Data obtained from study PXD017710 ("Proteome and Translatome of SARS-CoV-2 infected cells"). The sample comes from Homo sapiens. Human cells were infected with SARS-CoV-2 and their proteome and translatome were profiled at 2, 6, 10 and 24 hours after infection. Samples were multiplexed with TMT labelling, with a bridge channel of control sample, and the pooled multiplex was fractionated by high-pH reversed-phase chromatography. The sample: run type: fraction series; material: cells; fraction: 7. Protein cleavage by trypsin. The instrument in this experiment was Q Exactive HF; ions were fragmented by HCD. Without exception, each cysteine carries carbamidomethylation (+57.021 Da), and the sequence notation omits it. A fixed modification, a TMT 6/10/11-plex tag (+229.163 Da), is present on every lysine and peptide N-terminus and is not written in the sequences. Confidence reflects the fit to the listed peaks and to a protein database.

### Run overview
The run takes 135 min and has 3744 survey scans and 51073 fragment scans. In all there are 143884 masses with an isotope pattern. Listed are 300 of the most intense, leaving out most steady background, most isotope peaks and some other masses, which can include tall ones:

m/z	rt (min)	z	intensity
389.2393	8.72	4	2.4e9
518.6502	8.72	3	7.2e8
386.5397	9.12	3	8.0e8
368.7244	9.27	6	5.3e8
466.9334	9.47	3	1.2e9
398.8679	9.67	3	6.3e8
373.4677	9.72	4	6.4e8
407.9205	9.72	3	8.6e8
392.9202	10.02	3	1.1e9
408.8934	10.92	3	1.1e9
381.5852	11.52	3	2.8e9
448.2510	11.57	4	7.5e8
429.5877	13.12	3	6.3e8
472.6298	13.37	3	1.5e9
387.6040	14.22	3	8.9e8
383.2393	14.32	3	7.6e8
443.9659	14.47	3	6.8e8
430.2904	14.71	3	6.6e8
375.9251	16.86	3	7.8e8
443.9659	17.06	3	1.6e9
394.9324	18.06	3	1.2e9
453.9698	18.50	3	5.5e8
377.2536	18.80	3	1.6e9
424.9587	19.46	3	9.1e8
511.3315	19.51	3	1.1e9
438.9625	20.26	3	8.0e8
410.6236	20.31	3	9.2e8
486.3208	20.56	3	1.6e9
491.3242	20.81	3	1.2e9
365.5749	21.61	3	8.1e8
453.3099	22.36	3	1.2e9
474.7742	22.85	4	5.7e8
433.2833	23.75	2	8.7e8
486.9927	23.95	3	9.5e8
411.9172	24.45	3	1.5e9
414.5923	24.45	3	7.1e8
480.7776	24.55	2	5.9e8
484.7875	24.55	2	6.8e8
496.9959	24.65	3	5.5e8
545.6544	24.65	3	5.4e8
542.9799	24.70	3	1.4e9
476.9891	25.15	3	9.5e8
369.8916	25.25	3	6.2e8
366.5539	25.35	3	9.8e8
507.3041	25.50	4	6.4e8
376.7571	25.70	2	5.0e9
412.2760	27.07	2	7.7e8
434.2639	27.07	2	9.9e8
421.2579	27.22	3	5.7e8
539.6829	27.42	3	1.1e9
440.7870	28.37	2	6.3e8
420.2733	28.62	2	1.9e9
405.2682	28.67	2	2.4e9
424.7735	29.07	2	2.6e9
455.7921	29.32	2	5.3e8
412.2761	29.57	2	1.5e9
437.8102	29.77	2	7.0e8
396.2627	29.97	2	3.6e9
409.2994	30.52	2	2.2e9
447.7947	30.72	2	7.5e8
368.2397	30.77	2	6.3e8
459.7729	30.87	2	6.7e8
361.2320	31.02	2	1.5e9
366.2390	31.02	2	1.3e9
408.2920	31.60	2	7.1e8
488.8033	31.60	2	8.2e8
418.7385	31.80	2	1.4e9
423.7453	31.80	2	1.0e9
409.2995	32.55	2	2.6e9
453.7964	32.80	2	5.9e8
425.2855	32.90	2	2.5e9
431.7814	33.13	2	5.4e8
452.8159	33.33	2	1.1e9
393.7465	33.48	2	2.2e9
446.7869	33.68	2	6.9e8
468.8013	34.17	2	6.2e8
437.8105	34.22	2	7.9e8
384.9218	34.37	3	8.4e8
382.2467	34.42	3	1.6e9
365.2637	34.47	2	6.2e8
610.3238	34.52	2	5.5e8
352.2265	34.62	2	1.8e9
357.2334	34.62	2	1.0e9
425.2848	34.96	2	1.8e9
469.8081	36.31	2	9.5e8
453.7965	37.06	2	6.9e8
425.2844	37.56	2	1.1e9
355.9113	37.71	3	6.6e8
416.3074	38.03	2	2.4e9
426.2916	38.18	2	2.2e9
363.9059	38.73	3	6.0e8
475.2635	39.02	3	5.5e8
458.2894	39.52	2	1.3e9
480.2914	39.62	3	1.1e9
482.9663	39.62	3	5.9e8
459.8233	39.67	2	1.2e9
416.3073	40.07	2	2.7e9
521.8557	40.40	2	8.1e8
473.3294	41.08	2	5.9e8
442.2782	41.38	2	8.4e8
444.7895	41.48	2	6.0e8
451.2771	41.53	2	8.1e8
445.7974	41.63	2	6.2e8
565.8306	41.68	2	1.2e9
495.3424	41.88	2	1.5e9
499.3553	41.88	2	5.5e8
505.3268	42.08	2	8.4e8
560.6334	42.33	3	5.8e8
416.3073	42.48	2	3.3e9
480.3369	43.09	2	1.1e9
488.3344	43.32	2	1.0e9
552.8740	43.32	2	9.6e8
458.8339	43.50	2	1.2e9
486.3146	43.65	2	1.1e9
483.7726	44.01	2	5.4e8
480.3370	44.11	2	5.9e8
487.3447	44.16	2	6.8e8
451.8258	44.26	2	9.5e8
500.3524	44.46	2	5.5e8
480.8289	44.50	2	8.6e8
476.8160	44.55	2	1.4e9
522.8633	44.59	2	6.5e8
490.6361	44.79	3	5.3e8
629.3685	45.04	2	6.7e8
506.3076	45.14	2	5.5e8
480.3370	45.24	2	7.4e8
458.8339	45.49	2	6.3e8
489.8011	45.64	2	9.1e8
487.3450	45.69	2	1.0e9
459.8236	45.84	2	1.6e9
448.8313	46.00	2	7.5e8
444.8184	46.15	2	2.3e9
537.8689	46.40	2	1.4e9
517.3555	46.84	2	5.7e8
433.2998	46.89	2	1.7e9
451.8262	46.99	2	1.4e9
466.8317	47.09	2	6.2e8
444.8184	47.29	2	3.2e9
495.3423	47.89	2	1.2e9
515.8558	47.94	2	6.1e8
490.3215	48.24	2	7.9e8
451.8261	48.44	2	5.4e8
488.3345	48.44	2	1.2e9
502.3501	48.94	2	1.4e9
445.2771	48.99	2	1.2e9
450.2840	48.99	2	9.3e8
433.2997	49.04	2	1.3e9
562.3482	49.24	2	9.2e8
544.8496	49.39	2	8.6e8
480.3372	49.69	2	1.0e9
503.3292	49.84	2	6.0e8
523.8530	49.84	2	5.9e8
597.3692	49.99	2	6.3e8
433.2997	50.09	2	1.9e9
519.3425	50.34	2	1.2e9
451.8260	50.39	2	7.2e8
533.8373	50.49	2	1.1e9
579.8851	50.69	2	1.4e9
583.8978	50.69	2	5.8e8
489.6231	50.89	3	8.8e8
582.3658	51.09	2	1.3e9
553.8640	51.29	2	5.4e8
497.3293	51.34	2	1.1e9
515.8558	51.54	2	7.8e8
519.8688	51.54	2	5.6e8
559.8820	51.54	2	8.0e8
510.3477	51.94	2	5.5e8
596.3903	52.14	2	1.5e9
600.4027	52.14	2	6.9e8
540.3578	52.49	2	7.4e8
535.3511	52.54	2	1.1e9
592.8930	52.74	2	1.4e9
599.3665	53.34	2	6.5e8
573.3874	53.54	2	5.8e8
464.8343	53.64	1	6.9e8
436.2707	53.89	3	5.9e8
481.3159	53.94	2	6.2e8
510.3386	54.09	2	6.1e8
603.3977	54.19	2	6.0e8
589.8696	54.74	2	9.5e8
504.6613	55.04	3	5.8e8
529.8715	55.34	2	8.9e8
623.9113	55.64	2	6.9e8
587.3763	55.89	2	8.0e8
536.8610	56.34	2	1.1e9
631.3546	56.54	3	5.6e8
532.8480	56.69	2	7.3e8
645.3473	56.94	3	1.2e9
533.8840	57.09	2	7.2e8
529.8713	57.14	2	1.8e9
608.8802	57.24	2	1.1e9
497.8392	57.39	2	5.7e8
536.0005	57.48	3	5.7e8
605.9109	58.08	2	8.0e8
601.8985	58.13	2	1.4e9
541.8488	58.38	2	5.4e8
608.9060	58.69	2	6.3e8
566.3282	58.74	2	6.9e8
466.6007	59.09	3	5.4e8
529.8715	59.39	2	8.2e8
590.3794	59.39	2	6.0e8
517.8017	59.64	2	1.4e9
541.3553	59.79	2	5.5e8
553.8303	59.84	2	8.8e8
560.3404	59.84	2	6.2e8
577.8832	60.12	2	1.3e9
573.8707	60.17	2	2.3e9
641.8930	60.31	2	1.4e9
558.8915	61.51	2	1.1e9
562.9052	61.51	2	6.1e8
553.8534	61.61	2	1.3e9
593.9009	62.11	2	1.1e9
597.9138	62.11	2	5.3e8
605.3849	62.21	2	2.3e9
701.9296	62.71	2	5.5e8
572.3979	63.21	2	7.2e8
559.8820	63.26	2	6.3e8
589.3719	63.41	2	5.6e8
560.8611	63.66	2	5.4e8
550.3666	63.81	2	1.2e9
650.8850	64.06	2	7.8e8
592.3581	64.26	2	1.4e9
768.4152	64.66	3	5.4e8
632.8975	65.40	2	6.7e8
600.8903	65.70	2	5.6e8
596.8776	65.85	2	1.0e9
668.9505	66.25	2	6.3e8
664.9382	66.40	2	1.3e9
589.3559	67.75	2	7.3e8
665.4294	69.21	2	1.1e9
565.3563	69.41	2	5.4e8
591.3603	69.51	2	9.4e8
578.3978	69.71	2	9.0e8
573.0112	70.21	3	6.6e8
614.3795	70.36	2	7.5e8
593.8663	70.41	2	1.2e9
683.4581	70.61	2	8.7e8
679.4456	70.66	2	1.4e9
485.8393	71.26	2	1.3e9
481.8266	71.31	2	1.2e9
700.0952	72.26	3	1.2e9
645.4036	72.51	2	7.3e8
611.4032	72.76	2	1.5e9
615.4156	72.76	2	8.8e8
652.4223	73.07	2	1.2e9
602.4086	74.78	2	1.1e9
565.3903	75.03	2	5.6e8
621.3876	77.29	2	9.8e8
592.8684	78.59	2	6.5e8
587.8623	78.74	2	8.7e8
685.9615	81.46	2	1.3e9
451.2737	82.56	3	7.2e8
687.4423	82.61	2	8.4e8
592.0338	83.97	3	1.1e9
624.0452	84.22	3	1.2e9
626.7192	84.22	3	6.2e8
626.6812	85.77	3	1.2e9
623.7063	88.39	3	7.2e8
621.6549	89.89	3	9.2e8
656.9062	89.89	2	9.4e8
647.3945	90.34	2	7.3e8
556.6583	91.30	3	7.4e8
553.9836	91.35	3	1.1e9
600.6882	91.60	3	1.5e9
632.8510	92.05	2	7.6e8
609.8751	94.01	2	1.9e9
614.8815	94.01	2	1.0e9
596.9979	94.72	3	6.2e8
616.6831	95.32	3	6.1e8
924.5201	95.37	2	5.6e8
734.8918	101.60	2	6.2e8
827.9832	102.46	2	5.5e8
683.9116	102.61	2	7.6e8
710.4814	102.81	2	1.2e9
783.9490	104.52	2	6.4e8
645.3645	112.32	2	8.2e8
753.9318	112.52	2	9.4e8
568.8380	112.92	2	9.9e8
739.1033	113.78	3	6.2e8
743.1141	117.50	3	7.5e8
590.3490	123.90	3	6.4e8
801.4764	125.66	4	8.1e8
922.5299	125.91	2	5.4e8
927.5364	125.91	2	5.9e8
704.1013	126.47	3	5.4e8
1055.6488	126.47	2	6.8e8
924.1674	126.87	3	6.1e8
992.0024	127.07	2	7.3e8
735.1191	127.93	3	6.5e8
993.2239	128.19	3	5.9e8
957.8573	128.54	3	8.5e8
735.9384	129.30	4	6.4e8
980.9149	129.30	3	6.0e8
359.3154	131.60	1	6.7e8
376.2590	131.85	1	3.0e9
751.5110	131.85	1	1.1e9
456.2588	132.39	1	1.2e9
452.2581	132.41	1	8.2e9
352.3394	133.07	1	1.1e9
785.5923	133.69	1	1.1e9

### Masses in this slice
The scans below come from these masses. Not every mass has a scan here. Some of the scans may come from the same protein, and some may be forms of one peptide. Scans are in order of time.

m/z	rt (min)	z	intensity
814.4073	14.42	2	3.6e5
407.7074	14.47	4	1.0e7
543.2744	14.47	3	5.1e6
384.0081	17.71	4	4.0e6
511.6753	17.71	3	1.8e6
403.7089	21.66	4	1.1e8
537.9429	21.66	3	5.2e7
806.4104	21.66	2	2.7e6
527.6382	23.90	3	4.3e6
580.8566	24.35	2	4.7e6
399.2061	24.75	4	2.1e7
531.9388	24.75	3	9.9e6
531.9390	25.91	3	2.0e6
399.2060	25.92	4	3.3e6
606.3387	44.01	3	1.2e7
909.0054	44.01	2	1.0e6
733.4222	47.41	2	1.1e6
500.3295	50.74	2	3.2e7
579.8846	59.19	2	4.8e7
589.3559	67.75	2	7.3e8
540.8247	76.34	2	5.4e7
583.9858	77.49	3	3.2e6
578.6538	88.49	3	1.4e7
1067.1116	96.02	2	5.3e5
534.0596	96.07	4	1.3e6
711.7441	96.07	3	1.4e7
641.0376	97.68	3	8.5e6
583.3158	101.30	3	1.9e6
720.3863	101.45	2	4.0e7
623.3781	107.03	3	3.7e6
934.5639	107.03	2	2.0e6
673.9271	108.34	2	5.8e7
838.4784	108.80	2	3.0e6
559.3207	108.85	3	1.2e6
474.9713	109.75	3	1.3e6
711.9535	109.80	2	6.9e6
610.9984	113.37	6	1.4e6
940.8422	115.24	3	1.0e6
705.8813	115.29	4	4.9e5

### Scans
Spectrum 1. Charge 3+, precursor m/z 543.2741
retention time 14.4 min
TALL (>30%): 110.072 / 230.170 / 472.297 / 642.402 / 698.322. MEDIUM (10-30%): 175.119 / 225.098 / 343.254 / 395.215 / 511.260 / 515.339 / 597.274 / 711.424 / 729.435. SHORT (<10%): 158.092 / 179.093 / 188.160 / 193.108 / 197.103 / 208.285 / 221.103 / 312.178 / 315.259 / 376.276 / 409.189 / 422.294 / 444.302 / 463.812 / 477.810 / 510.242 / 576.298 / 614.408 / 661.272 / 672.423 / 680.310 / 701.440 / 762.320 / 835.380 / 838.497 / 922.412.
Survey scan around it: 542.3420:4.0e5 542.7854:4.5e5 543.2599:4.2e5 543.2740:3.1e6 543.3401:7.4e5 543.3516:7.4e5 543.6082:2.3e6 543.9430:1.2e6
Peptide call: LEAVSHTSDM[+15.9949]HR - 0.99
Source protein: Adenylyl cyclase-associated protein 1 (CAP1, Q01518)
Annotation:
175.12 → y1
312.18 → y2
661.27 → y5
762.32 → y6
343.25 → b1
472.30 → b2
642.40 → b4
729.44 → b5
158.09 → y1-NH3
395.22 → y3-CH4SO
510.24 → y4-CH4SO
597.27 → y5-CH4SO
698.32 → y6-CH4SO
835.38 → y7-CH4SO
922.41 → y8-CH4SO
711.42 → b5-H2O
576.30 → b9-H2O++
315.26 → a1
444.30 → a2
515.34 → a3
614.41 → a4
701.44 → a5
197.10 → SH-CO internal
225.10 → SH internal
110.07 → imm. H
230.17 → tag ion

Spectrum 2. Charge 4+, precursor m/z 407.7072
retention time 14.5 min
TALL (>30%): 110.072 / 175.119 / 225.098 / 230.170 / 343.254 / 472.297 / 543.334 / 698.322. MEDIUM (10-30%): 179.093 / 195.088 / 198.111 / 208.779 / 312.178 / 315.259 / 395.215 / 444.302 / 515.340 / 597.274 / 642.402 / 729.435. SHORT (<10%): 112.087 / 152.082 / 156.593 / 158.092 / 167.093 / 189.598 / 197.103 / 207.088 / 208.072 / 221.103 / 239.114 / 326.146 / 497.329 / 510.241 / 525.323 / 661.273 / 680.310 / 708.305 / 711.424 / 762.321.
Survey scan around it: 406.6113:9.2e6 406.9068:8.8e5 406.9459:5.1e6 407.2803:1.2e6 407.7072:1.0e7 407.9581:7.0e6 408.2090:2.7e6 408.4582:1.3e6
The same neutral mass as scan 1, at another charge and at about the same time. The peaks in common include that scan's b1, b2, b4, b5, y1, y2, y5 and y6.
Peptide call: LEAVSHTSDM[+15.9949]HR - 0.99
Source protein: Adenylyl cyclase-associated protein 1 (CAP1, Q01518)
Annotation:
175.12 → y1
312.18 → y2
156.59 → y2++
661.27 → y5
762.32 → y6
343.25 → b1
472.30 → b2
543.33 → b3
642.40 → b4
729.44 → b5
158.09 → y1-NH3
395.22 → y3-CH4SO
510.24 → y4-CH4SO
597.27 → y5-CH4SO
698.32 → y6-CH4SO
525.32 → b3-H2O
711.42 → b5-H2O
315.26 → a1
444.30 → a2
515.34 → a3
197.10 → SH-CO internal
207.09 → SH-H2O internal
221.10 → HT-H2O internal
225.10 → SH internal
239.11 → HT internal
326.15 → SHT internal
110.07 → imm. H
112.09 → imm. R-NH3
230.17 → tag ion

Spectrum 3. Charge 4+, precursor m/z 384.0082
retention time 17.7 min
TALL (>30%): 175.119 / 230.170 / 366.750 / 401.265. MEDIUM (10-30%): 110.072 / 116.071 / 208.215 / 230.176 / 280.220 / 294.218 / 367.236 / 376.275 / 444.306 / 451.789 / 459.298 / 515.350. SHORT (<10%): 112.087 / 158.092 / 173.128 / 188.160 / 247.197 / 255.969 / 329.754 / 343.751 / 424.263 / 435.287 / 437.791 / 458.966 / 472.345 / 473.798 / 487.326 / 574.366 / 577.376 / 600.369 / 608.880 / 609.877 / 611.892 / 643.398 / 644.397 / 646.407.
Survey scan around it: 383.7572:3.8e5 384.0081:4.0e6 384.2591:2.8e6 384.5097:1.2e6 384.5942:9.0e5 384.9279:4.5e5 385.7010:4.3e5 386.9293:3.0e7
Peptide call: KVDTVKR - 0.99
Source protein: Ubiquitin carboxyl-terminal hydrolase 9X (USP9X, Q93008) (or a close relative)
Annotation:
175.12 → y1
366.75 → y4++
424.26 → y5++
473.80 → y6++
294.22 → b1++
343.75 → b2++
401.27 → b3++
451.79 → b4++
158.09 → y1-NH3
515.35 → y2-NH3
112.09 → imm. R-NH3
230.17 → tag ion

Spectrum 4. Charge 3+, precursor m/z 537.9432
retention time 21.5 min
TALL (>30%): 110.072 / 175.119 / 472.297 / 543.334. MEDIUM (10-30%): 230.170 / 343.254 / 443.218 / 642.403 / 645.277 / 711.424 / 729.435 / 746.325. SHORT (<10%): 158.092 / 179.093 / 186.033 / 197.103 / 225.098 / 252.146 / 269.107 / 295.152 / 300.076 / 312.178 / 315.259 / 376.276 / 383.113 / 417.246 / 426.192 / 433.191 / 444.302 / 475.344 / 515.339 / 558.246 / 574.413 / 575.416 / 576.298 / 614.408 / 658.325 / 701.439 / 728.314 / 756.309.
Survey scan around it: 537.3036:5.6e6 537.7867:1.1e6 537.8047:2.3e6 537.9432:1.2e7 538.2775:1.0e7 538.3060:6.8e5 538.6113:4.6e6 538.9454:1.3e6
Against scan 2, this peptide measures about 15.99 Da lighter. Recurring here: scan 2's b1, b2, b3, b4, b5, y1 and y2. Moved by the same mass: that scan's y5 to 645.28, y6 to 746.33.
Peptide call: LEAVSHTSDMHR - 0.99
Source protein: Adenylyl cyclase-associated protein 1 (CAP1, Q01518)
Annotation:
175.12 → y1
312.18 → y2
443.22 → y3
558.25 → y4
645.28 → y5
746.33 → y6
343.25 → b1
472.30 → b2
543.33 → b3
642.40 → b4
729.44 → b5
158.09 → y1-NH3
295.15 → y2-NH3
426.19 → y3-NH3
728.31 → y6-H2O
433.19 → y7-H2O++
711.42 → b5-H2O
576.30 → b9-H2O++
315.26 → a1
444.30 → a2
515.34 → a3
614.41 → a4
701.44 → a5
197.10 → SH-CO internal
225.10 → SH internal
269.11 → MH internal
110.07 → imm. H
230.17 → tag ion

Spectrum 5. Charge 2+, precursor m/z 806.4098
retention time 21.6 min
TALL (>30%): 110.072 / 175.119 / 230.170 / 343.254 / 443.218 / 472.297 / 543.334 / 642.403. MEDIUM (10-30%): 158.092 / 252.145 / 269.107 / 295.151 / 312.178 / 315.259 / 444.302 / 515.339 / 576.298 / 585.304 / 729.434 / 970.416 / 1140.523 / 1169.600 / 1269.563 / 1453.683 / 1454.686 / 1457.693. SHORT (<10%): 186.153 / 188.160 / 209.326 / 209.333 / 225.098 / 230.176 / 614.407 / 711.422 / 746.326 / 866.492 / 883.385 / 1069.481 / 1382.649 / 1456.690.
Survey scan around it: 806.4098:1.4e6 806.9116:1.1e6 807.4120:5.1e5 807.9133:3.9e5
Same neutral mass as scan 4, at another charge and at about the same time. The peaks in common include scan 4's b2, b3, b4, b5, y1, y2, y3 and y6.
Peptide call: LEAVSHTSDMHR - 0.99
Source protein: Adenylyl cyclase-associated protein 1 (CAP1, Q01518)
Annotation:
175.12 → y1
312.18 → y2
443.22 → y3
746.33 → y6
883.39 → y7
970.42 → y8
1069.48 → y9
1140.52 → y10
1269.56 → y11
343.25 → b1
472.30 → b2
543.33 → b3
642.40 → b4
729.43 → b5
866.49 → b6
1169.60 → b9
585.30 → b9++
158.09 → y1-NH3
295.15 → y2-NH3
711.42 → b5-H2O
576.30 → b9-H2O++
315.26 → a1
444.30 → a2
515.34 → a3
614.41 → a4
225.10 → SH internal
269.11 → MH internal
110.07 → imm. H
230.17 → tag ion

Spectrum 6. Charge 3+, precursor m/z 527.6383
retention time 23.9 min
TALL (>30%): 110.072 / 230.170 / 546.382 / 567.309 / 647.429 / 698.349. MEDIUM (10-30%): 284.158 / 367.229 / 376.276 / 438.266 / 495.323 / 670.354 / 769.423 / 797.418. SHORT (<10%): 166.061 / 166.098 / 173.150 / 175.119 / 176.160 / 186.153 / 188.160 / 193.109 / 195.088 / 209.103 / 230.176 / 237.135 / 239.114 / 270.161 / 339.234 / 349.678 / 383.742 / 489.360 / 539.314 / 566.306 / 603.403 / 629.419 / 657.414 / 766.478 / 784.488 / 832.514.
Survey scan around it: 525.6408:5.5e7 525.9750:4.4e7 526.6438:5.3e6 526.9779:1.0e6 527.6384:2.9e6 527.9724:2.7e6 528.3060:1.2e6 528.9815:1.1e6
Peptide call: HAEMVHTGLK - 0.99
Source protein: Adenylyl cyclase-associated protein 1 (CAP1, Q01518)
Annotation:
376.28 → y1
489.36 → y2
546.38 → y3
647.43 → y4
784.49 → y5
367.23 → b1
438.27 → b2
567.31 → b3
284.16 → b3++
698.35 → b4
349.68 → b4++
797.42 → b5
629.42 → y4-H2O
766.48 → y5-H2O
383.74 → y5-H2O++
339.23 → a1
539.31 → a3
670.35 → a4
769.42 → a5
237.14 → VH internal
239.11 → HT internal
110.07 → imm. H
230.17 → tag ion

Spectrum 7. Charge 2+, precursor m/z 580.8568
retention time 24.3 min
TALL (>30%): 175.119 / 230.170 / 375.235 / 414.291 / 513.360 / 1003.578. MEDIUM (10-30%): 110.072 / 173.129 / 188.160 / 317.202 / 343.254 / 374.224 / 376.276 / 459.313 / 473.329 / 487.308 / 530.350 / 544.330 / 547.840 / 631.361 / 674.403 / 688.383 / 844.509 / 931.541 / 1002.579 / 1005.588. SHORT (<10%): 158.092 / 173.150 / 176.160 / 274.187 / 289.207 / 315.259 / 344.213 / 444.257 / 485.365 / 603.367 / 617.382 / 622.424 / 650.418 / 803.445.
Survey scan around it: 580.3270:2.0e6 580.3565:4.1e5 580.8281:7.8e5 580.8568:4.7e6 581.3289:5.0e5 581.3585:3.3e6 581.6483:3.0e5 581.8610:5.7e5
Peptide call: SGLGSGPK - 0.99
Source protein: Glutathione S-transferase 3, mitochondrial (MGST3, O14880)
Annotation:
376.28 → y1
473.33 → y2
530.35 → y3
617.38 → y4
674.40 → y5
844.51 → y7
317.20 → b1
374.22 → b2
487.31 → b3
544.33 → b4
631.36 → b5
688.38 → b6
289.21 → a1
459.31 → a3
603.37 → a5
230.17 → tag ion

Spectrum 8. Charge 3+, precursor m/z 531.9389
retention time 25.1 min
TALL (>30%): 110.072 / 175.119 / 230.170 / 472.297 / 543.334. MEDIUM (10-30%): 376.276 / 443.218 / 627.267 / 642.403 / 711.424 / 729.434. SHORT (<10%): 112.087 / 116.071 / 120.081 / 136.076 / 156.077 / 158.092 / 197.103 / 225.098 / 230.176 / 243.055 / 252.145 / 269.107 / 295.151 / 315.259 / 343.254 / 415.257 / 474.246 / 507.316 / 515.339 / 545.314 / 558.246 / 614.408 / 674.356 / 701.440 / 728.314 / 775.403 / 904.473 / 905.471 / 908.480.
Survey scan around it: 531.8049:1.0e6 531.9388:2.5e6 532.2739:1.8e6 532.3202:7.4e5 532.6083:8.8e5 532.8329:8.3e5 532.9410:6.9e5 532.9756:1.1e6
Against scan 5, this peptide measures about 18.01 Da lighter. Recurring here: that scan's b1, b2, b3, b4, b5, y1 and y3. Shifted by that mass: that scan's y6 to 728.31.
Peptide call: LEAVSHTS[-18.0106]DMHR - 0.90
Source protein: Adenylyl cyclase-associated protein 1 (CAP1, Q01518)
Annotation:
175.12 → y1
443.22 → y3
558.25 → y4
627.27 → y5
728.31 → y6
343.25 → b1
472.30 → b2
543.33 → b3
642.40 → b4
729.43 → b5
158.09 → y1-NH3
295.15 → y2-NH3
711.42 → b5-H2O
315.26 → a1
515.34 → a3
614.41 → a4
701.44 → a5
197.10 → SH-CO internal
225.10 → SH internal
269.11 → MH internal
110.07 → imm. H
112.09 → imm. R-NH3
230.17 → tag ion

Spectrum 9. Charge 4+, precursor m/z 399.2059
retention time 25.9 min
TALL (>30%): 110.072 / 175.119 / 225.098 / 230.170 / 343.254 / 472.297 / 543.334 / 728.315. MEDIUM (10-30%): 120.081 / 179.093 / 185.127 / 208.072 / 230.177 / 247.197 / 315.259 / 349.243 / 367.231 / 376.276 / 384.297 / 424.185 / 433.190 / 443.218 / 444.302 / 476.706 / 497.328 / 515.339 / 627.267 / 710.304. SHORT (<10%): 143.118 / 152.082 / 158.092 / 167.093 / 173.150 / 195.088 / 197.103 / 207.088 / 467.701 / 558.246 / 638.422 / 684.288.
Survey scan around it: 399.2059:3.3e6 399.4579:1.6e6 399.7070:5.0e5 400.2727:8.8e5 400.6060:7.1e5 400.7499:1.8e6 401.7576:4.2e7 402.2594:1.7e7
Same neutral mass as scan 8, at another charge. The peaks in common include scan 8's b1, b2, b3, y1, y3, y4, y5 and y6.
Peptide call: LEAVSHTS[-18.0106]DMHR - 0.90
Source protein: Adenylyl cyclase-associated protein 1 (CAP1, Q01518)
Annotation:
175.12 → y1
443.22 → y3
558.25 → y4
627.27 → y5
728.32 → y6
433.19 → y7++
476.71 → y8++
343.25 → b1
472.30 → b2
543.33 → b3
158.09 → y1-NH3
710.30 → y6-H2O
424.19 → y7-H2O++
467.70 → y8-H2O++
315.26 → a1
444.30 → a2
515.34 → a3
197.10 → SH-CO internal
207.09 → SH-H2O internal
225.10 → SH internal
110.07 → imm. H
230.17 → tag ion

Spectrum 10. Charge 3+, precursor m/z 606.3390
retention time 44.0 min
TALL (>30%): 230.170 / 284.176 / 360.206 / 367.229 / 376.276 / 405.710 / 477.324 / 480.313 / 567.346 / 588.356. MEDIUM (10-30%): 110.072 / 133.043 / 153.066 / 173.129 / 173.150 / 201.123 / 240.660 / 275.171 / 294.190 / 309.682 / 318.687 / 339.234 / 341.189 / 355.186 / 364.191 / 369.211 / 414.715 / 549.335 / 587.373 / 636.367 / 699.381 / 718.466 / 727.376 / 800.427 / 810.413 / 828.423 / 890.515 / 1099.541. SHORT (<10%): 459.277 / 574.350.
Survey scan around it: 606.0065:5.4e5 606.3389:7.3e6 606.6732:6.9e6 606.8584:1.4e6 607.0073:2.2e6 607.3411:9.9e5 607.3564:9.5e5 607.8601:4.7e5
Peptide call: HLSCTVGDLQTK - 0.99
Source protein: RUN and FYVE domain-containing protein 1 (RUFY1, Q96T51)
Annotation:
376.28 → y1
477.32 → y2
718.47 → y4
890.52 → y6
367.23 → b1
480.31 → b2
240.66 → b2++
567.35 → b3
284.18 → b3++
727.38 → b4
364.19 → b4++
828.42 → b5
414.72 → b5++
1099.54 → b8
587.37 → y3-H2O
588.36 → y3-NH3
294.19 → y3-H2O++
549.34 → b3-H2O
275.17 → b3-H2O++
355.19 → b4-H2O++
810.41 → b5-H2O
405.71 → b5-H2O++
339.23 → a1
699.38 → a4
800.43 → a5
173.13 → LS-CO internal
201.12 → LS internal
110.07 → imm. H
133.04 → imm. C(cam)
230.17 → tag ion

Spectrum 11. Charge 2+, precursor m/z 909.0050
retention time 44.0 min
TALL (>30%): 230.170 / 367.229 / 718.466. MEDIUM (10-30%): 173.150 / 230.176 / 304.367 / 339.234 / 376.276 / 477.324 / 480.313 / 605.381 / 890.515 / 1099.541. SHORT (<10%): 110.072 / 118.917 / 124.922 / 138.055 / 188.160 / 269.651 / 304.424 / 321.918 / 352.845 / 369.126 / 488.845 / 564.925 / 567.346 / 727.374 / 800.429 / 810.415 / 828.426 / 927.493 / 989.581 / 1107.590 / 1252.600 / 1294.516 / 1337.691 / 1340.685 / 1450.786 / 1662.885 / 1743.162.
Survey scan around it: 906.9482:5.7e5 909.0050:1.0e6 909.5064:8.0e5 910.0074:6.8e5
Same neutral mass as scan 10, at another charge and at about the same time. Shared peaks include that scan's b3, b4, b5, b8, y1, y2, y4 and y6.
Peptide call: HLSCTVGDLQTK - 0.99
Source protein: RUN and FYVE domain-containing protein 1 (RUFY1, Q96T51)
Annotation:
376.28 → y1
477.32 → y2
605.38 → y3
718.47 → y4
890.52 → y6
989.58 → y7
1337.69 → y10
1450.79 → y11
367.23 → b1
480.31 → b2
567.35 → b3
727.37 → b4
828.43 → b5
927.49 → b6
1099.54 → b8
1340.69 → b10
810.42 → b5-H2O
339.23 → a1
800.43 → a5
110.07 → imm. H
230.17 → tag ion

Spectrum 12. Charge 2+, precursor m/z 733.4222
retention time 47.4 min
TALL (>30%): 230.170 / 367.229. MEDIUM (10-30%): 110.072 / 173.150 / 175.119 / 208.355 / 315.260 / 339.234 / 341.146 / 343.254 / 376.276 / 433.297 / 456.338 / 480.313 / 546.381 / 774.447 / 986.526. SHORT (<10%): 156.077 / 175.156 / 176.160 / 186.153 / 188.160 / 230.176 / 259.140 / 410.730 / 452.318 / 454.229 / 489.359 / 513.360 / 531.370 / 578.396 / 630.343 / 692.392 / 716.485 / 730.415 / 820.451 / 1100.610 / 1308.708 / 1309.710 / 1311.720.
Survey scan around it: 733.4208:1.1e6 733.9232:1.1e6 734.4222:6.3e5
Peptide call: HLPDQLASVTR - 0.99
Source protein: Sedoheptulokinase (SHPK, Q9UHJ6)
Annotation:
175.12 → y1
774.45 → y7
986.53 → y9
367.23 → b1
480.31 → b2
692.39 → b4
820.45 → b5
410.73 → b5++
259.14 → y2-NH3
339.23 → a1
452.32 → a2
341.15 → PDQ internal
454.23 → LPDQ internal
110.07 → imm. H
230.17 → tag ion

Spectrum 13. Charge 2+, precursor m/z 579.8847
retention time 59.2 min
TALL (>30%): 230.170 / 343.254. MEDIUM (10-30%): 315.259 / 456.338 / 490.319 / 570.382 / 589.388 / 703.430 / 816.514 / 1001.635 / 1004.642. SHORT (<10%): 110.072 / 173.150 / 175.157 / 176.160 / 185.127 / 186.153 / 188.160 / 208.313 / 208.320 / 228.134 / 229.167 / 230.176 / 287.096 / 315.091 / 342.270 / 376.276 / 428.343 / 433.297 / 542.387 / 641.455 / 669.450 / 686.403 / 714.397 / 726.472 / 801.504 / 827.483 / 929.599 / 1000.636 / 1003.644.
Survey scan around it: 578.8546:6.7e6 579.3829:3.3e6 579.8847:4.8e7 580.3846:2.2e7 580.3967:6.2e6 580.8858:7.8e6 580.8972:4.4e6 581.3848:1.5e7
Peptide call: IINVGGK - 0.99
Source protein: Ras-related protein Rab-4A (RAB4A, P20338)
Annotation:
376.28 → y1
433.30 → y2
490.32 → y3
589.39 → y4
703.43 → y5
816.51 → y6
343.25 → b1
456.34 → b2
570.38 → b3
669.45 → b4
726.47 → b5
686.40 → y5-NH3
315.26 → a1
428.34 → a2
542.39 → a3
641.46 → a4
228.13 → IN internal
230.17 → tag ion

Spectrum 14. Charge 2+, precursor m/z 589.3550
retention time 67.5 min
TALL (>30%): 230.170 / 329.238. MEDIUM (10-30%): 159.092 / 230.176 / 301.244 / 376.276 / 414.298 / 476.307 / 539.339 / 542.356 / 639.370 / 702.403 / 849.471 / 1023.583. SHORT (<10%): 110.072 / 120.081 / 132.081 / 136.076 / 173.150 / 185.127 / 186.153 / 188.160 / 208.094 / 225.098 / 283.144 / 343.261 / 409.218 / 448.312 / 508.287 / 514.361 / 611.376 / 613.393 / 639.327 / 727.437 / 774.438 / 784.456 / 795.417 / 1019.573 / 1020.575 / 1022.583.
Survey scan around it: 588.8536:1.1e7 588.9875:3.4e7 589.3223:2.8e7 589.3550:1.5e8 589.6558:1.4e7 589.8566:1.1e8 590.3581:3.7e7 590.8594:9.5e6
Peptide call: unassigned

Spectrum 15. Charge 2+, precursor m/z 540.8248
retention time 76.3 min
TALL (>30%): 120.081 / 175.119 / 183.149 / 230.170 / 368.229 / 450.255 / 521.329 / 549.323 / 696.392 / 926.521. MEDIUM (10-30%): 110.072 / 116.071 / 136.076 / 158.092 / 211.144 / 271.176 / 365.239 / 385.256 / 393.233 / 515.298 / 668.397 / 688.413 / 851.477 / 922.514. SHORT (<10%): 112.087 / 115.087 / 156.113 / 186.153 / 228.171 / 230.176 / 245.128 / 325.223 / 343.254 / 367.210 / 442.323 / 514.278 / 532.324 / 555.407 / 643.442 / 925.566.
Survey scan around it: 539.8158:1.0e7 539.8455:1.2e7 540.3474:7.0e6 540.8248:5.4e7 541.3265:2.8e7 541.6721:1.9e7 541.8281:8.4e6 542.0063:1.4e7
Peptide call: YGVFPLR - 0.98
Source protein: DNA topoisomerase 2-beta (TOP2B, Q02880) (or a close relative)
Annotation:
175.12 → y1
385.26 → y3
532.32 → y4
688.41 → y6
393.23 → b1
450.26 → b2
549.32 → b3
696.39 → b4
158.09 → y1-NH3
271.18 → y2-NH3
368.23 → y3-NH3
515.30 → y4-NH3
365.24 → a1
521.33 → a3
668.40 → a4
183.15 → PL-CO internal
211.14 → PL internal
245.13 → FP internal
112.09 → imm. R-NH3
120.08 → imm. F
136.08 → imm. Y
230.17 → tag ion

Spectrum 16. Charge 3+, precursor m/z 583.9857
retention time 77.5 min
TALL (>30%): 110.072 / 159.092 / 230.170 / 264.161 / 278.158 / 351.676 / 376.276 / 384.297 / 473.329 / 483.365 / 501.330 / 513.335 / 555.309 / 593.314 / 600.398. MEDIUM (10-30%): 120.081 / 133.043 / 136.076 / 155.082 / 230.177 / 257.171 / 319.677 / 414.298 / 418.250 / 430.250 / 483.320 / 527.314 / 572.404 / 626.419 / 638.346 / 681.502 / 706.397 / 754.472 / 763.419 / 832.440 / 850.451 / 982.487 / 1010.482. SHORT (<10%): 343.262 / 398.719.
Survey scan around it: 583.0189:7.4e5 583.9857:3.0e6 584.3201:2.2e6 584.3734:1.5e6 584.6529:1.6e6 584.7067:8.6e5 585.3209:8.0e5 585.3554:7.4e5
Peptide call: TSHM[+15.9949]WFEIPK - 0.99
Source protein: Sedoheptulokinase (SHPK, Q9UHJ6)
Annotation:
376.28 → y1
473.33 → y2
418.25 → b2
555.31 → b3
278.16 → b3++
351.68 → b4++
638.35 → b4-CH4SO
527.31 → a3
110.07 → imm. H
120.08 → imm. F
159.09 → imm. W
230.17 → tag ion

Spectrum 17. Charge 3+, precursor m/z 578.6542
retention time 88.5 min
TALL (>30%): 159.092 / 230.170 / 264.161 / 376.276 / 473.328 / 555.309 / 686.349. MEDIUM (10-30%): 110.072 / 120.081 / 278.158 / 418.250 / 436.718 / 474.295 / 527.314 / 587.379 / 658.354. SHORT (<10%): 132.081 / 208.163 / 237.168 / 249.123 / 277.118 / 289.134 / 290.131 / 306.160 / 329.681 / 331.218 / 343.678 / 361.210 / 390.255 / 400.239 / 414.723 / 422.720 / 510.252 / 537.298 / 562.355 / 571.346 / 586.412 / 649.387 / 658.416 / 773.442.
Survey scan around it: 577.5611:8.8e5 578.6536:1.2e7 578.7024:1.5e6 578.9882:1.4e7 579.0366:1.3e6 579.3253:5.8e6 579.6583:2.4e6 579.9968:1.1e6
Compared with scan 16, the neutral mass is about 15.99 Da lighter. Recurring here: scan 16's b2, b3, b3++, y1 and y2. Shifted by that mass, divided by the ion's charge: that scan's b4++ to 343.68.
Peptide call: TSHMWFEIPK - 0.99
Source protein: Sedoheptulokinase (SHPK, Q9UHJ6)
Annotation:
376.28 → y1
473.33 → y2
237.17 → y2++
586.41 → y3
331.22 → b1
418.25 → b2
555.31 → b3
278.16 → b3++
686.35 → b4
343.68 → b4++
436.72 → b5++
510.25 → b6++
400.24 → b2-H2O
537.30 → b3-H2O
390.26 → a2
527.31 → a3
658.35 → a4
249.12 → FE-CO internal
277.12 → FE internal
110.07 → imm. H
120.08 → imm. F
159.09 → imm. W
230.17 → tag ion
Another precursor seems to contribute: MLLADQGQSWK, 3+, precursor 578.99. Ions: b2 474.30, y2 562.36, b3 587.38, y3 649.39, b4 658.42, b5 773.44

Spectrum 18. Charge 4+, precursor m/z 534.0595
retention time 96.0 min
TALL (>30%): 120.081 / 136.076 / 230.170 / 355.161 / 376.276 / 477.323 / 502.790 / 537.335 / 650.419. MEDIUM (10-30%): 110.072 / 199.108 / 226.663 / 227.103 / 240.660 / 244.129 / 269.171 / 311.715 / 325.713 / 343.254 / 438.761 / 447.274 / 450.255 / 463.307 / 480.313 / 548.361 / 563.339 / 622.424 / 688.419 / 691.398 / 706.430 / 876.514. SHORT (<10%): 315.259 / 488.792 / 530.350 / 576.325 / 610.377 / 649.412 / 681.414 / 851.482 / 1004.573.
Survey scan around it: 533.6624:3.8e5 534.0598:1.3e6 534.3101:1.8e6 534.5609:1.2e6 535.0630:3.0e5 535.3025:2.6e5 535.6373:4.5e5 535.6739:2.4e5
Peptide call: LHGLPEQFLYGTATK - 0.99
Source protein: DNA topoisomerase 2-beta (TOP2B, Q02880)
Annotation:
376.28 → y1
477.32 → y2
548.36 → y3
649.41 → y4
706.43 → y5
343.25 → b1
480.31 → b2
240.66 → b2++
537.34 → b3
269.17 → b3++
650.42 → b4
325.71 → b4++
876.51 → b6
438.76 → b6++
1004.57 → b7
502.79 → b7++
576.33 → b8++
530.35 → y3-H2O
688.42 → y5-H2O
851.48 → y6-H2O
315.26 → a1
622.42 → a4
199.11 → PE-CO internal
227.10 → PE internal
355.16 → PEQ internal
110.07 → imm. H
120.08 → imm. F
136.08 → imm. Y
230.17 → tag ion
Another precursor seems to contribute: YGIQMPAFSK, 3+, precursor 533.97. Ions: b2 450.26, y2 463.31, b3 563.34, y3 610.38, y4 681.41, b4 691.40

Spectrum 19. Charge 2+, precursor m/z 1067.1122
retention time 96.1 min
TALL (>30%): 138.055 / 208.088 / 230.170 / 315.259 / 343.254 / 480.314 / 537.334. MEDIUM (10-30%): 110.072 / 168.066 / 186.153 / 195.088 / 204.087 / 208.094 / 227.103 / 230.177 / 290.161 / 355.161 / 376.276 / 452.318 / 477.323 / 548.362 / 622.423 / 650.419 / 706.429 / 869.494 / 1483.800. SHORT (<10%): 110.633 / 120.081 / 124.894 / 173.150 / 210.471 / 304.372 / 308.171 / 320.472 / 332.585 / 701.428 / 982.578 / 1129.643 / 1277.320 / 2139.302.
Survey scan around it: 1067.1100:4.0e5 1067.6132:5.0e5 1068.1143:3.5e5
The same neutral mass as scan 18, at another charge and at about the same time. The peaks in common include scan 18's b1, b2, b3, b4, y1, y2, y3 and y5.
Peptide call: LHGLPEQFLYGTATK - 0.99
Source protein: DNA topoisomerase 2-beta (TOP2B, Q02880)
Annotation:
376.28 → y1
477.32 → y2
548.36 → y3
706.43 → y5
869.49 → y6
982.58 → y7
1129.64 → y8
1483.80 → y11
343.25 → b1
480.31 → b2
537.33 → b3
650.42 → b4
315.26 → a1
452.32 → a2
622.42 → a4
195.09 → HG internal
227.10 → PE internal
308.17 → HGL internal
355.16 → PEQ internal
110.07 → imm. H
120.08 → imm. F
230.17 → tag ion

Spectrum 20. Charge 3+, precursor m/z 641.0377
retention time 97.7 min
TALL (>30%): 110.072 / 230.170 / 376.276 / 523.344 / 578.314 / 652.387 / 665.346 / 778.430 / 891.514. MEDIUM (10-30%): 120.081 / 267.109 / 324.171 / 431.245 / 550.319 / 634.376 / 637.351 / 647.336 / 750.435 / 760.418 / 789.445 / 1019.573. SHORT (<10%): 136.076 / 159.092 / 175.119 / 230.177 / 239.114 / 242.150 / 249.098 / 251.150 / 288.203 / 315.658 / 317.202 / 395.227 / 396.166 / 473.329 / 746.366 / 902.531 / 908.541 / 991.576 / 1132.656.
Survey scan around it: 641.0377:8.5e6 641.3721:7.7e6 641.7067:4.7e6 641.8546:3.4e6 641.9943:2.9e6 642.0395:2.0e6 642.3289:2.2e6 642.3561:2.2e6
Peptide call: SNFSILQLHEFK - 0.99
Source protein: Syndetin (VPS50, Q96JG6)
Annotation:
376.28 → y1
523.34 → y2
652.39 → y3
789.45 → y4
395.23 → y4++
902.53 → y5
317.20 → b1
431.25 → b2
578.31 → b3
665.35 → b4
778.43 → b5
891.51 → b6
1019.57 → b7
1132.66 → b8
634.38 → y3-H2O
647.34 → b4-H2O
760.42 → b5-H2O
550.32 → a3
637.35 → a4
750.44 → a5
991.58 → a7
239.11 → HE-CO internal
242.15 → LQ internal
249.10 → HE-H2O internal
251.15 → LH internal
267.11 → HE internal
110.07 → imm. H
120.08 → imm. F
230.17 → tag ion

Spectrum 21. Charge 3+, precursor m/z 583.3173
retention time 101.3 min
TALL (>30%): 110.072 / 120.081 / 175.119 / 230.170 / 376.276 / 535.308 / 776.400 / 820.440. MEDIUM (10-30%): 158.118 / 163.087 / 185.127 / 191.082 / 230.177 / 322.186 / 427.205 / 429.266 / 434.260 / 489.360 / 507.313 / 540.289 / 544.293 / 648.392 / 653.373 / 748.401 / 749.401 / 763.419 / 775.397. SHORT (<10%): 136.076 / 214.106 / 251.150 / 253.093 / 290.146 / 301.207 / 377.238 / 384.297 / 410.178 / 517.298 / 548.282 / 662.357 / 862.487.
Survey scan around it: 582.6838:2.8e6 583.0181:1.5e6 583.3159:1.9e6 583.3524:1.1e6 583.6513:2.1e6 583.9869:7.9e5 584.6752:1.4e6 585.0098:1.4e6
Peptide call: FGTLN[+0.9840]GFQILHDR - 0.98
Source protein: Ubiquitin carboxyl-terminal hydrolase 9X (USP9X, Q93008) (or a close relative)
Annotation:
175.12 → y1
290.15 → y2
427.21 → y3
214.11 → y3++
540.29 → y4
653.37 → y5
377.24 → b1
434.26 → b2
535.31 → b3
648.39 → b4
763.42 → b5
820.44 → b6
410.18 → y3-NH3
517.30 → b3-H2O
507.31 → a3
251.15 → LH internal
253.09 → HD internal
110.07 → imm. H
120.08 → imm. F
230.17 → tag ion

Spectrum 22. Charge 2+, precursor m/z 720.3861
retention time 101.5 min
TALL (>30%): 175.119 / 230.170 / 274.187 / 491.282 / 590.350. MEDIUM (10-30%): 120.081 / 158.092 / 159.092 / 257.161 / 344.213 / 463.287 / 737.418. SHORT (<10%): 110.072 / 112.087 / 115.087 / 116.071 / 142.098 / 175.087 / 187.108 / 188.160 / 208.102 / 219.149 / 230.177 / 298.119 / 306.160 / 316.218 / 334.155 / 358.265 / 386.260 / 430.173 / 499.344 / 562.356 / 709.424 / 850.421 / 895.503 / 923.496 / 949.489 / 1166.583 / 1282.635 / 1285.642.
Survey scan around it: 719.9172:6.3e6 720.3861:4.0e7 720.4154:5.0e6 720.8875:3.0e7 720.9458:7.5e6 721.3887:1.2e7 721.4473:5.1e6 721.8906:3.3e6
Peptide call: NFVFWQDVR - 0.99
Source protein: Oxysterol-binding protein-related protein 3 (OSBPL3, Q9H4L5)
Annotation:
175.12 → y1
274.19 → y2
850.42 → y6
949.49 → y7
344.21 → b1
491.28 → b2
590.35 → b3
737.42 → b4
923.50 → b5
1166.58 → b7
158.09 → y1-NH3
257.16 → y2-NH3
316.22 → a1
463.29 → a2
562.36 → a3
709.42 → a4
895.50 → a5
306.16 → FW-CO internal
334.16 → FW internal
430.17 → WQD internal
112.09 → imm. R-NH3
120.08 → imm. F
159.09 → imm. W
230.17 → tag ion

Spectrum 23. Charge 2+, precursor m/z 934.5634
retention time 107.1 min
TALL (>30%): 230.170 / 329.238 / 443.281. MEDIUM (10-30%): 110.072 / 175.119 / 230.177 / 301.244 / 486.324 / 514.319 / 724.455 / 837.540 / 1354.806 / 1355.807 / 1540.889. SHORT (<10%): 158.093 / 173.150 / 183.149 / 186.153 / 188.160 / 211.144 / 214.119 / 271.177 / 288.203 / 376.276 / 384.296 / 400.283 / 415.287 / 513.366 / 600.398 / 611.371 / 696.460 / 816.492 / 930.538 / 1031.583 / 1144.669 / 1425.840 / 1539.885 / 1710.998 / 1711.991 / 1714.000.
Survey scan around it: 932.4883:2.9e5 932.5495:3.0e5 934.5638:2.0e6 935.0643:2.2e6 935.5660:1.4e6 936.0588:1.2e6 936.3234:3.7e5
Peptide call: VNAPILTNTTLNVIR - 0.99
Source protein: Syndetin (VPS50, Q96JG6)
Annotation:
175.12 → y1
288.20 → y2
816.49 → y7
930.54 → y8
1031.58 → y9
1144.67 → y10
1354.81 → y12
1425.84 → y13
1539.89 → y14
329.24 → b1
443.28 → b2
514.32 → b3
611.37 → b4
724.46 → b5
837.54 → b6
158.09 → y1-NH3
271.18 → y2-NH3
301.24 → a1
415.29 → a2
486.32 → a3
696.46 → a5
183.15 → PI-CO internal
211.14 → PI internal
214.12 → NV internal
230.17 → tag ion
1355.81 → y12 isotope
1540.89 → y14 isotope

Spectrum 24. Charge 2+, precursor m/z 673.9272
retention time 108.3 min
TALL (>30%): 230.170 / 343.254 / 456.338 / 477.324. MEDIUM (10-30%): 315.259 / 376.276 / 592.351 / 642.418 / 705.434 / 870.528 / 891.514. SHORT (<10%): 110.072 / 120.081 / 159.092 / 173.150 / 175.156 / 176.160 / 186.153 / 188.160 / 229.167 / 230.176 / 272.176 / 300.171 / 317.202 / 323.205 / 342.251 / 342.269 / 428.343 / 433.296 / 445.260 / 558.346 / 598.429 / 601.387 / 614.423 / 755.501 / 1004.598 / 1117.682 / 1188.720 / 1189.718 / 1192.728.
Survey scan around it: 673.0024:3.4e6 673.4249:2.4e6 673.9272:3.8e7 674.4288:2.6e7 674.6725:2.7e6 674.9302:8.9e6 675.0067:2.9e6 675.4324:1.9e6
Peptide call: LLWIDTK - 0.99
Source protein: Mitochondrial proton/calcium exchanger protein (LETM1, O95202)
Annotation:
376.28 → y1
477.32 → y2
592.35 → y3
705.43 → y4
891.51 → y5
1004.60 → y6
343.25 → b1
456.34 → b2
642.42 → b3
755.50 → b4
870.53 → b5
315.26 → a1
428.34 → a2
614.42 → a3
272.18 → LW-CO internal
300.17 → LW internal
159.09 → imm. W
230.17 → tag ion

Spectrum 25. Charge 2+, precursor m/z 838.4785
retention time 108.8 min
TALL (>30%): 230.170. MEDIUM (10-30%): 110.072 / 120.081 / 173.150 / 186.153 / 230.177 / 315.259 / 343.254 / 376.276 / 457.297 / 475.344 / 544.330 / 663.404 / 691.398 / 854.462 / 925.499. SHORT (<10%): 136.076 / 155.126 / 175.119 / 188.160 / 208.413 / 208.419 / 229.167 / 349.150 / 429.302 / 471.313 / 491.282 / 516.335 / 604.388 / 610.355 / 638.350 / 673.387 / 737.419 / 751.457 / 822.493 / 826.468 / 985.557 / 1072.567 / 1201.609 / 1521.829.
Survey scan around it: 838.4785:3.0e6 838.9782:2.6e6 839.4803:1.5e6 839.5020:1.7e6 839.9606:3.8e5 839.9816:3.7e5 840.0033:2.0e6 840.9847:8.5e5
Peptide call: INSFYAFEVK - 0.99
Source protein: Probable glutathione peroxidase 8 (GPX8, Q8TED1)
Annotation:
376.28 → y1
475.34 → y2
604.39 → y3
751.46 → y4
822.49 → y5
985.56 → y6
343.25 → b1
457.30 → b2
544.33 → b3
691.40 → b4
854.46 → b5
925.50 → b6
1072.57 → b7
1201.61 → b8
673.39 → b4-H2O
315.26 → a1
429.30 → a2
516.34 → a3
663.40 → a4
826.47 → a5
349.15 → NSF internal
120.08 → imm. F
136.08 → imm. Y
230.17 → tag ion

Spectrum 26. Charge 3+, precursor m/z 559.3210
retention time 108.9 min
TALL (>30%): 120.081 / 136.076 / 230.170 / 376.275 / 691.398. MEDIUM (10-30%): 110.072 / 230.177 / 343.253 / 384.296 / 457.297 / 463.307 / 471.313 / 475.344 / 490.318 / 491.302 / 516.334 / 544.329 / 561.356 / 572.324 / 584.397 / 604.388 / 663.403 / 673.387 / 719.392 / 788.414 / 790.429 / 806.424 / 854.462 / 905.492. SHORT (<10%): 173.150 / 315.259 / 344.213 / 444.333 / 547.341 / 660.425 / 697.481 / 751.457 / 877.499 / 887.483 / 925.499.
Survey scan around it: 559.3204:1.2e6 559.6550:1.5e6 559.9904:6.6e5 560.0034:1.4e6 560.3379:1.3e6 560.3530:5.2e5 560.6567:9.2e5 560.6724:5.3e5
The same neutral mass as scan 25, at another charge and at about the same time. Recurring here: scan 25's b3, b4, b5, b6, y1, y2, y3 and y4.
Peptide call: INSFYAFEVK - 0.99
Source protein: Probable glutathione peroxidase 8 (GPX8, Q8TED1)
Annotation:
376.28 → y1
475.34 → y2
604.39 → y3
751.46 → y4
343.25 → b1
457.30 → b2
544.33 → b3
691.40 → b4
854.46 → b5
925.50 → b6
673.39 → b4-H2O
315.26 → a1
516.33 → a3
663.40 → a4
120.08 → imm. F
136.08 → imm. Y
230.17 → tag ion
Another precursor seems to contribute: NLDFSVIVANK, 3+, precursor 560.00. Ions: y2 490.32, y3 561.36, b3 572.32, y4 660.43, b4 719.39, b5 806.42, b6 905.49

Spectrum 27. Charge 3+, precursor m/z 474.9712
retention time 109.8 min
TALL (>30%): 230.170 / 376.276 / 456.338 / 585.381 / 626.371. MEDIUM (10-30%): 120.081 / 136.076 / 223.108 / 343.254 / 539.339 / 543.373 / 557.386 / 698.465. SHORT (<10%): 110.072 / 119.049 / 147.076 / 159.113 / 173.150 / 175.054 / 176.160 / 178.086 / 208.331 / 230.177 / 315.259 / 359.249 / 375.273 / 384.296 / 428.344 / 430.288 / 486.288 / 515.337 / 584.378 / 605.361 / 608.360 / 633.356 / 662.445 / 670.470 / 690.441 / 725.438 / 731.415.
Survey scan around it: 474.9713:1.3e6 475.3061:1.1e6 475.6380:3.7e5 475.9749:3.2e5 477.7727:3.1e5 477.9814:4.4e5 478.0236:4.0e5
Peptide call: LLEIVSYK - 0.99
Source protein: Ubiquitin carboxyl-terminal hydrolase 7 (USP7, Q93009)
Annotation:
376.28 → y1
539.34 → y2
626.37 → y3
725.44 → y4
343.25 → b1
456.34 → b2
585.38 → b3
698.47 → b4
359.25 → y1-NH3
608.36 → y3-H2O
315.26 → a1
428.34 → a2
557.39 → a3
670.47 → a4
136.08 → imm. Y
230.17 → tag ion

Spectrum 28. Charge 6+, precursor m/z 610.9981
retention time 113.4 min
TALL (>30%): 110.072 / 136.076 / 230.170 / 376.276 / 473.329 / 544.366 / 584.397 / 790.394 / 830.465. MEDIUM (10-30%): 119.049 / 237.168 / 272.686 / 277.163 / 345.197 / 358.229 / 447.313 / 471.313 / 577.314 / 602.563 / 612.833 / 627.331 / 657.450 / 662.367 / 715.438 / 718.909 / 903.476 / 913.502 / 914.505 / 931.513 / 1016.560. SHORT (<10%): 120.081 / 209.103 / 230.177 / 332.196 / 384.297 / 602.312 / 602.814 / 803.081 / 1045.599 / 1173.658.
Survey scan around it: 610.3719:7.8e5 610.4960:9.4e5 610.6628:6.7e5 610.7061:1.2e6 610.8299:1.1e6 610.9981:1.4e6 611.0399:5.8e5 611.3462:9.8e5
Peptide call: DPANYILHAVLVHSGDNHGGHYVVYLNPK picked at isotope +3 - 0.90
Source protein: Ubiquitin carboxyl-terminal hydrolase 7 (USP7, Q93009)
Annotation:
376.28 → y1
473.33 → y2
237.17 → y2++
345.20 → b1
627.33 → b4
790.39 → b5
903.48 → b6
1016.56 → b7
577.31 → b8++
612.83 → b9++
662.37 → b10++
718.91 → b11++
209.10 → HA internal
110.07 → imm. H
136.08 → imm. Y
230.17 → tag ion

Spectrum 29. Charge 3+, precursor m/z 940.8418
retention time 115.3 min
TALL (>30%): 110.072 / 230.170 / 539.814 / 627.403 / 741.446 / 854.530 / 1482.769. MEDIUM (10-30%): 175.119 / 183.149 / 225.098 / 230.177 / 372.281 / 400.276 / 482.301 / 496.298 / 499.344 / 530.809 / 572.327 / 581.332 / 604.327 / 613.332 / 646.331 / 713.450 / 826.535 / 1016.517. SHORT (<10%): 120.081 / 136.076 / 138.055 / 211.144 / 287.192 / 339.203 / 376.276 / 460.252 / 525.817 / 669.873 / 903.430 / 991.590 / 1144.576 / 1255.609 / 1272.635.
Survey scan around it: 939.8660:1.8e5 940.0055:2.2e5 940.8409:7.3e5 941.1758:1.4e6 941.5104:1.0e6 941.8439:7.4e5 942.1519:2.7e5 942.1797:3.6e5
Peptide call: GIVQNLHSM[+15.9949]LPIQQLQEWGVER - 0.99
Source protein: Sedoheptulokinase (SHPK, Q9UHJ6)
Annotation:
175.12 → y1
460.25 → y4
646.33 → y5
903.43 → y7
1016.52 → y8
1144.58 → y9
1272.64 → y10
1482.77 → y12
287.19 → b1
400.28 → b2
499.34 → b3
627.40 → b4
741.45 → b5
854.53 → b6
991.59 → b7
496.30 → b7++
539.81 → b8++
613.33 → b9++
669.87 → b10++
1255.61 → y10-NH3
530.81 → b8-H2O++
604.33 → b9-H2O++
372.28 → a2
713.45 → a5
826.54 → a6
183.15 → LP-CO internal
211.14 → LP internal
225.10 → HS internal
339.20 → PIQ internal
110.07 → imm. H
230.17 → tag ion

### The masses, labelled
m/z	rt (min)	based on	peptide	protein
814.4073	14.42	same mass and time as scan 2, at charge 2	LEAVSHTSDM[+15.9949]HR	CAP1
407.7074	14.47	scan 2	LEAVSHTSDM[+15.9949]HR	CAP1
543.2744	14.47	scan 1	LEAVSHTSDM[+15.9949]HR	CAP1
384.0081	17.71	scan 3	KVDTVKR	USP9X (or a close relative)
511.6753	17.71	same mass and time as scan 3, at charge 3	KVDTVKR	USP9X (or a close relative)
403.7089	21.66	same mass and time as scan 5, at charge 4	LEAVSHTSDMHR	CAP1
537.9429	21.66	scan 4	LEAVSHTSDMHR	CAP1
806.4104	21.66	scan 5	LEAVSHTSDMHR	CAP1
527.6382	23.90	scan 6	HAEMVHTGLK	CAP1
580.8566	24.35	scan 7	SGLGSGPK	MGST3
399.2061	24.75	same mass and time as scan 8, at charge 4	LEAVSHTS[-18.0106]DMHR	CAP1
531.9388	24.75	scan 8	LEAVSHTS[-18.0106]DMHR	CAP1
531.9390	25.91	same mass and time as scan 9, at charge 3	LEAVSHTS[-18.0106]DMHR	CAP1
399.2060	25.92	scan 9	LEAVSHTS[-18.0106]DMHR	CAP1
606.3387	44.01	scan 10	HLSCTVGDLQTK	RUFY1
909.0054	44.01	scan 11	HLSCTVGDLQTK	RUFY1
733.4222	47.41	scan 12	HLPDQLASVTR	SHPK
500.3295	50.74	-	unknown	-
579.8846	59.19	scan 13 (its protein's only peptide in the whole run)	IINVGGK	RAB4A (rests on one peptide)
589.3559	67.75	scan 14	unknown	-
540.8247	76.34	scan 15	YGVFPLR	TOP2B (or a close relative)
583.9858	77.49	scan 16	TSHM[+15.9949]WFEIPK	SHPK
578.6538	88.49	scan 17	TSHMWFEIPK	SHPK
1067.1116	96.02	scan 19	LHGLPEQFLYGTATK	TOP2B
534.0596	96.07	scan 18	LHGLPEQFLYGTATK	TOP2B
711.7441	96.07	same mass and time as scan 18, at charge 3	LHGLPEQFLYGTATK	TOP2B
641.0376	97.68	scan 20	SNFSILQLHEFK	VPS50
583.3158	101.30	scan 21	FGTLN[+0.9840]GFQILHDR	USP9X (or a close relative)
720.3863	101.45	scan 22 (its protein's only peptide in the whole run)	NFVFWQDVR	OSBPL3 (rests on one peptide)
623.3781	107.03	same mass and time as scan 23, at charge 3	VNAPILTNTTLNVIR	VPS50
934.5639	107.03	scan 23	VNAPILTNTTLNVIR	VPS50
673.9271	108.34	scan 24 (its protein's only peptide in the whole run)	LLWIDTK	LETM1 (rests on one peptide)
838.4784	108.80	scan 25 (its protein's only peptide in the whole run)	INSFYAFEVK	GPX8 (rests on one peptide)
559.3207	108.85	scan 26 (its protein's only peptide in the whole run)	INSFYAFEVK	GPX8 (rests on one peptide)
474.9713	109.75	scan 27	LLEIVSYK	USP7
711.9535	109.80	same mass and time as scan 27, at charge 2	LLEIVSYK	USP7
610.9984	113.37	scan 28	DPANYILHAVLVHSGDNHGGHYVVYLNPK picked at isotope +3	USP7
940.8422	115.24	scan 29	GIVQNLHSM[+15.9949]LPIQQLQEWGVER	SHPK
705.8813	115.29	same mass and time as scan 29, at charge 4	GIVQNLHSM[+15.9949]LPIQQLQEWGVER	SHPK

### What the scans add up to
- Scans 1, 2, 4, 5, 6, 8 and 9: 2 peptides of Adenylyl cyclase-associated protein 1 (CAP1, Q01518). These scans cover residues 18-29 and 72-81 of its 475 residues.
- Scans 3 and 21: 2 peptides of Ubiquitin carboxyl-terminal hydrolase 9X (USP9X, Q93008). These scans cover residues 228-240 and 1777-1783 of its 2554 residues. Each could also come from a close relative.
- Scans 12, 16, 17 and 29: 3 peptides of Sedoheptulokinase (SHPK, Q9UHJ6). These scans cover residues 240-249, 377-387 and 405-426 of its 478 residues.
- Scans 15, 18 and 19: 2 peptides of DNA topoisomerase 2-beta (TOP2B, Q02880). These scans cover residues 502-508 and 698-712 of its 1626 residues. 1 of the peptides could also come from a close relative.
- Scans 20 and 23: 2 peptides of Syndetin (VPS50, Q96JG6). These scans cover residues 476-487 and 602-616 of its 964 residues.
- Scans 27 and 28: 2 peptides of Ubiquitin carboxyl-terminal hydrolase 7 (USP7, Q93009). These scans cover residues 444-472 and 941-948 of its 1102 residues.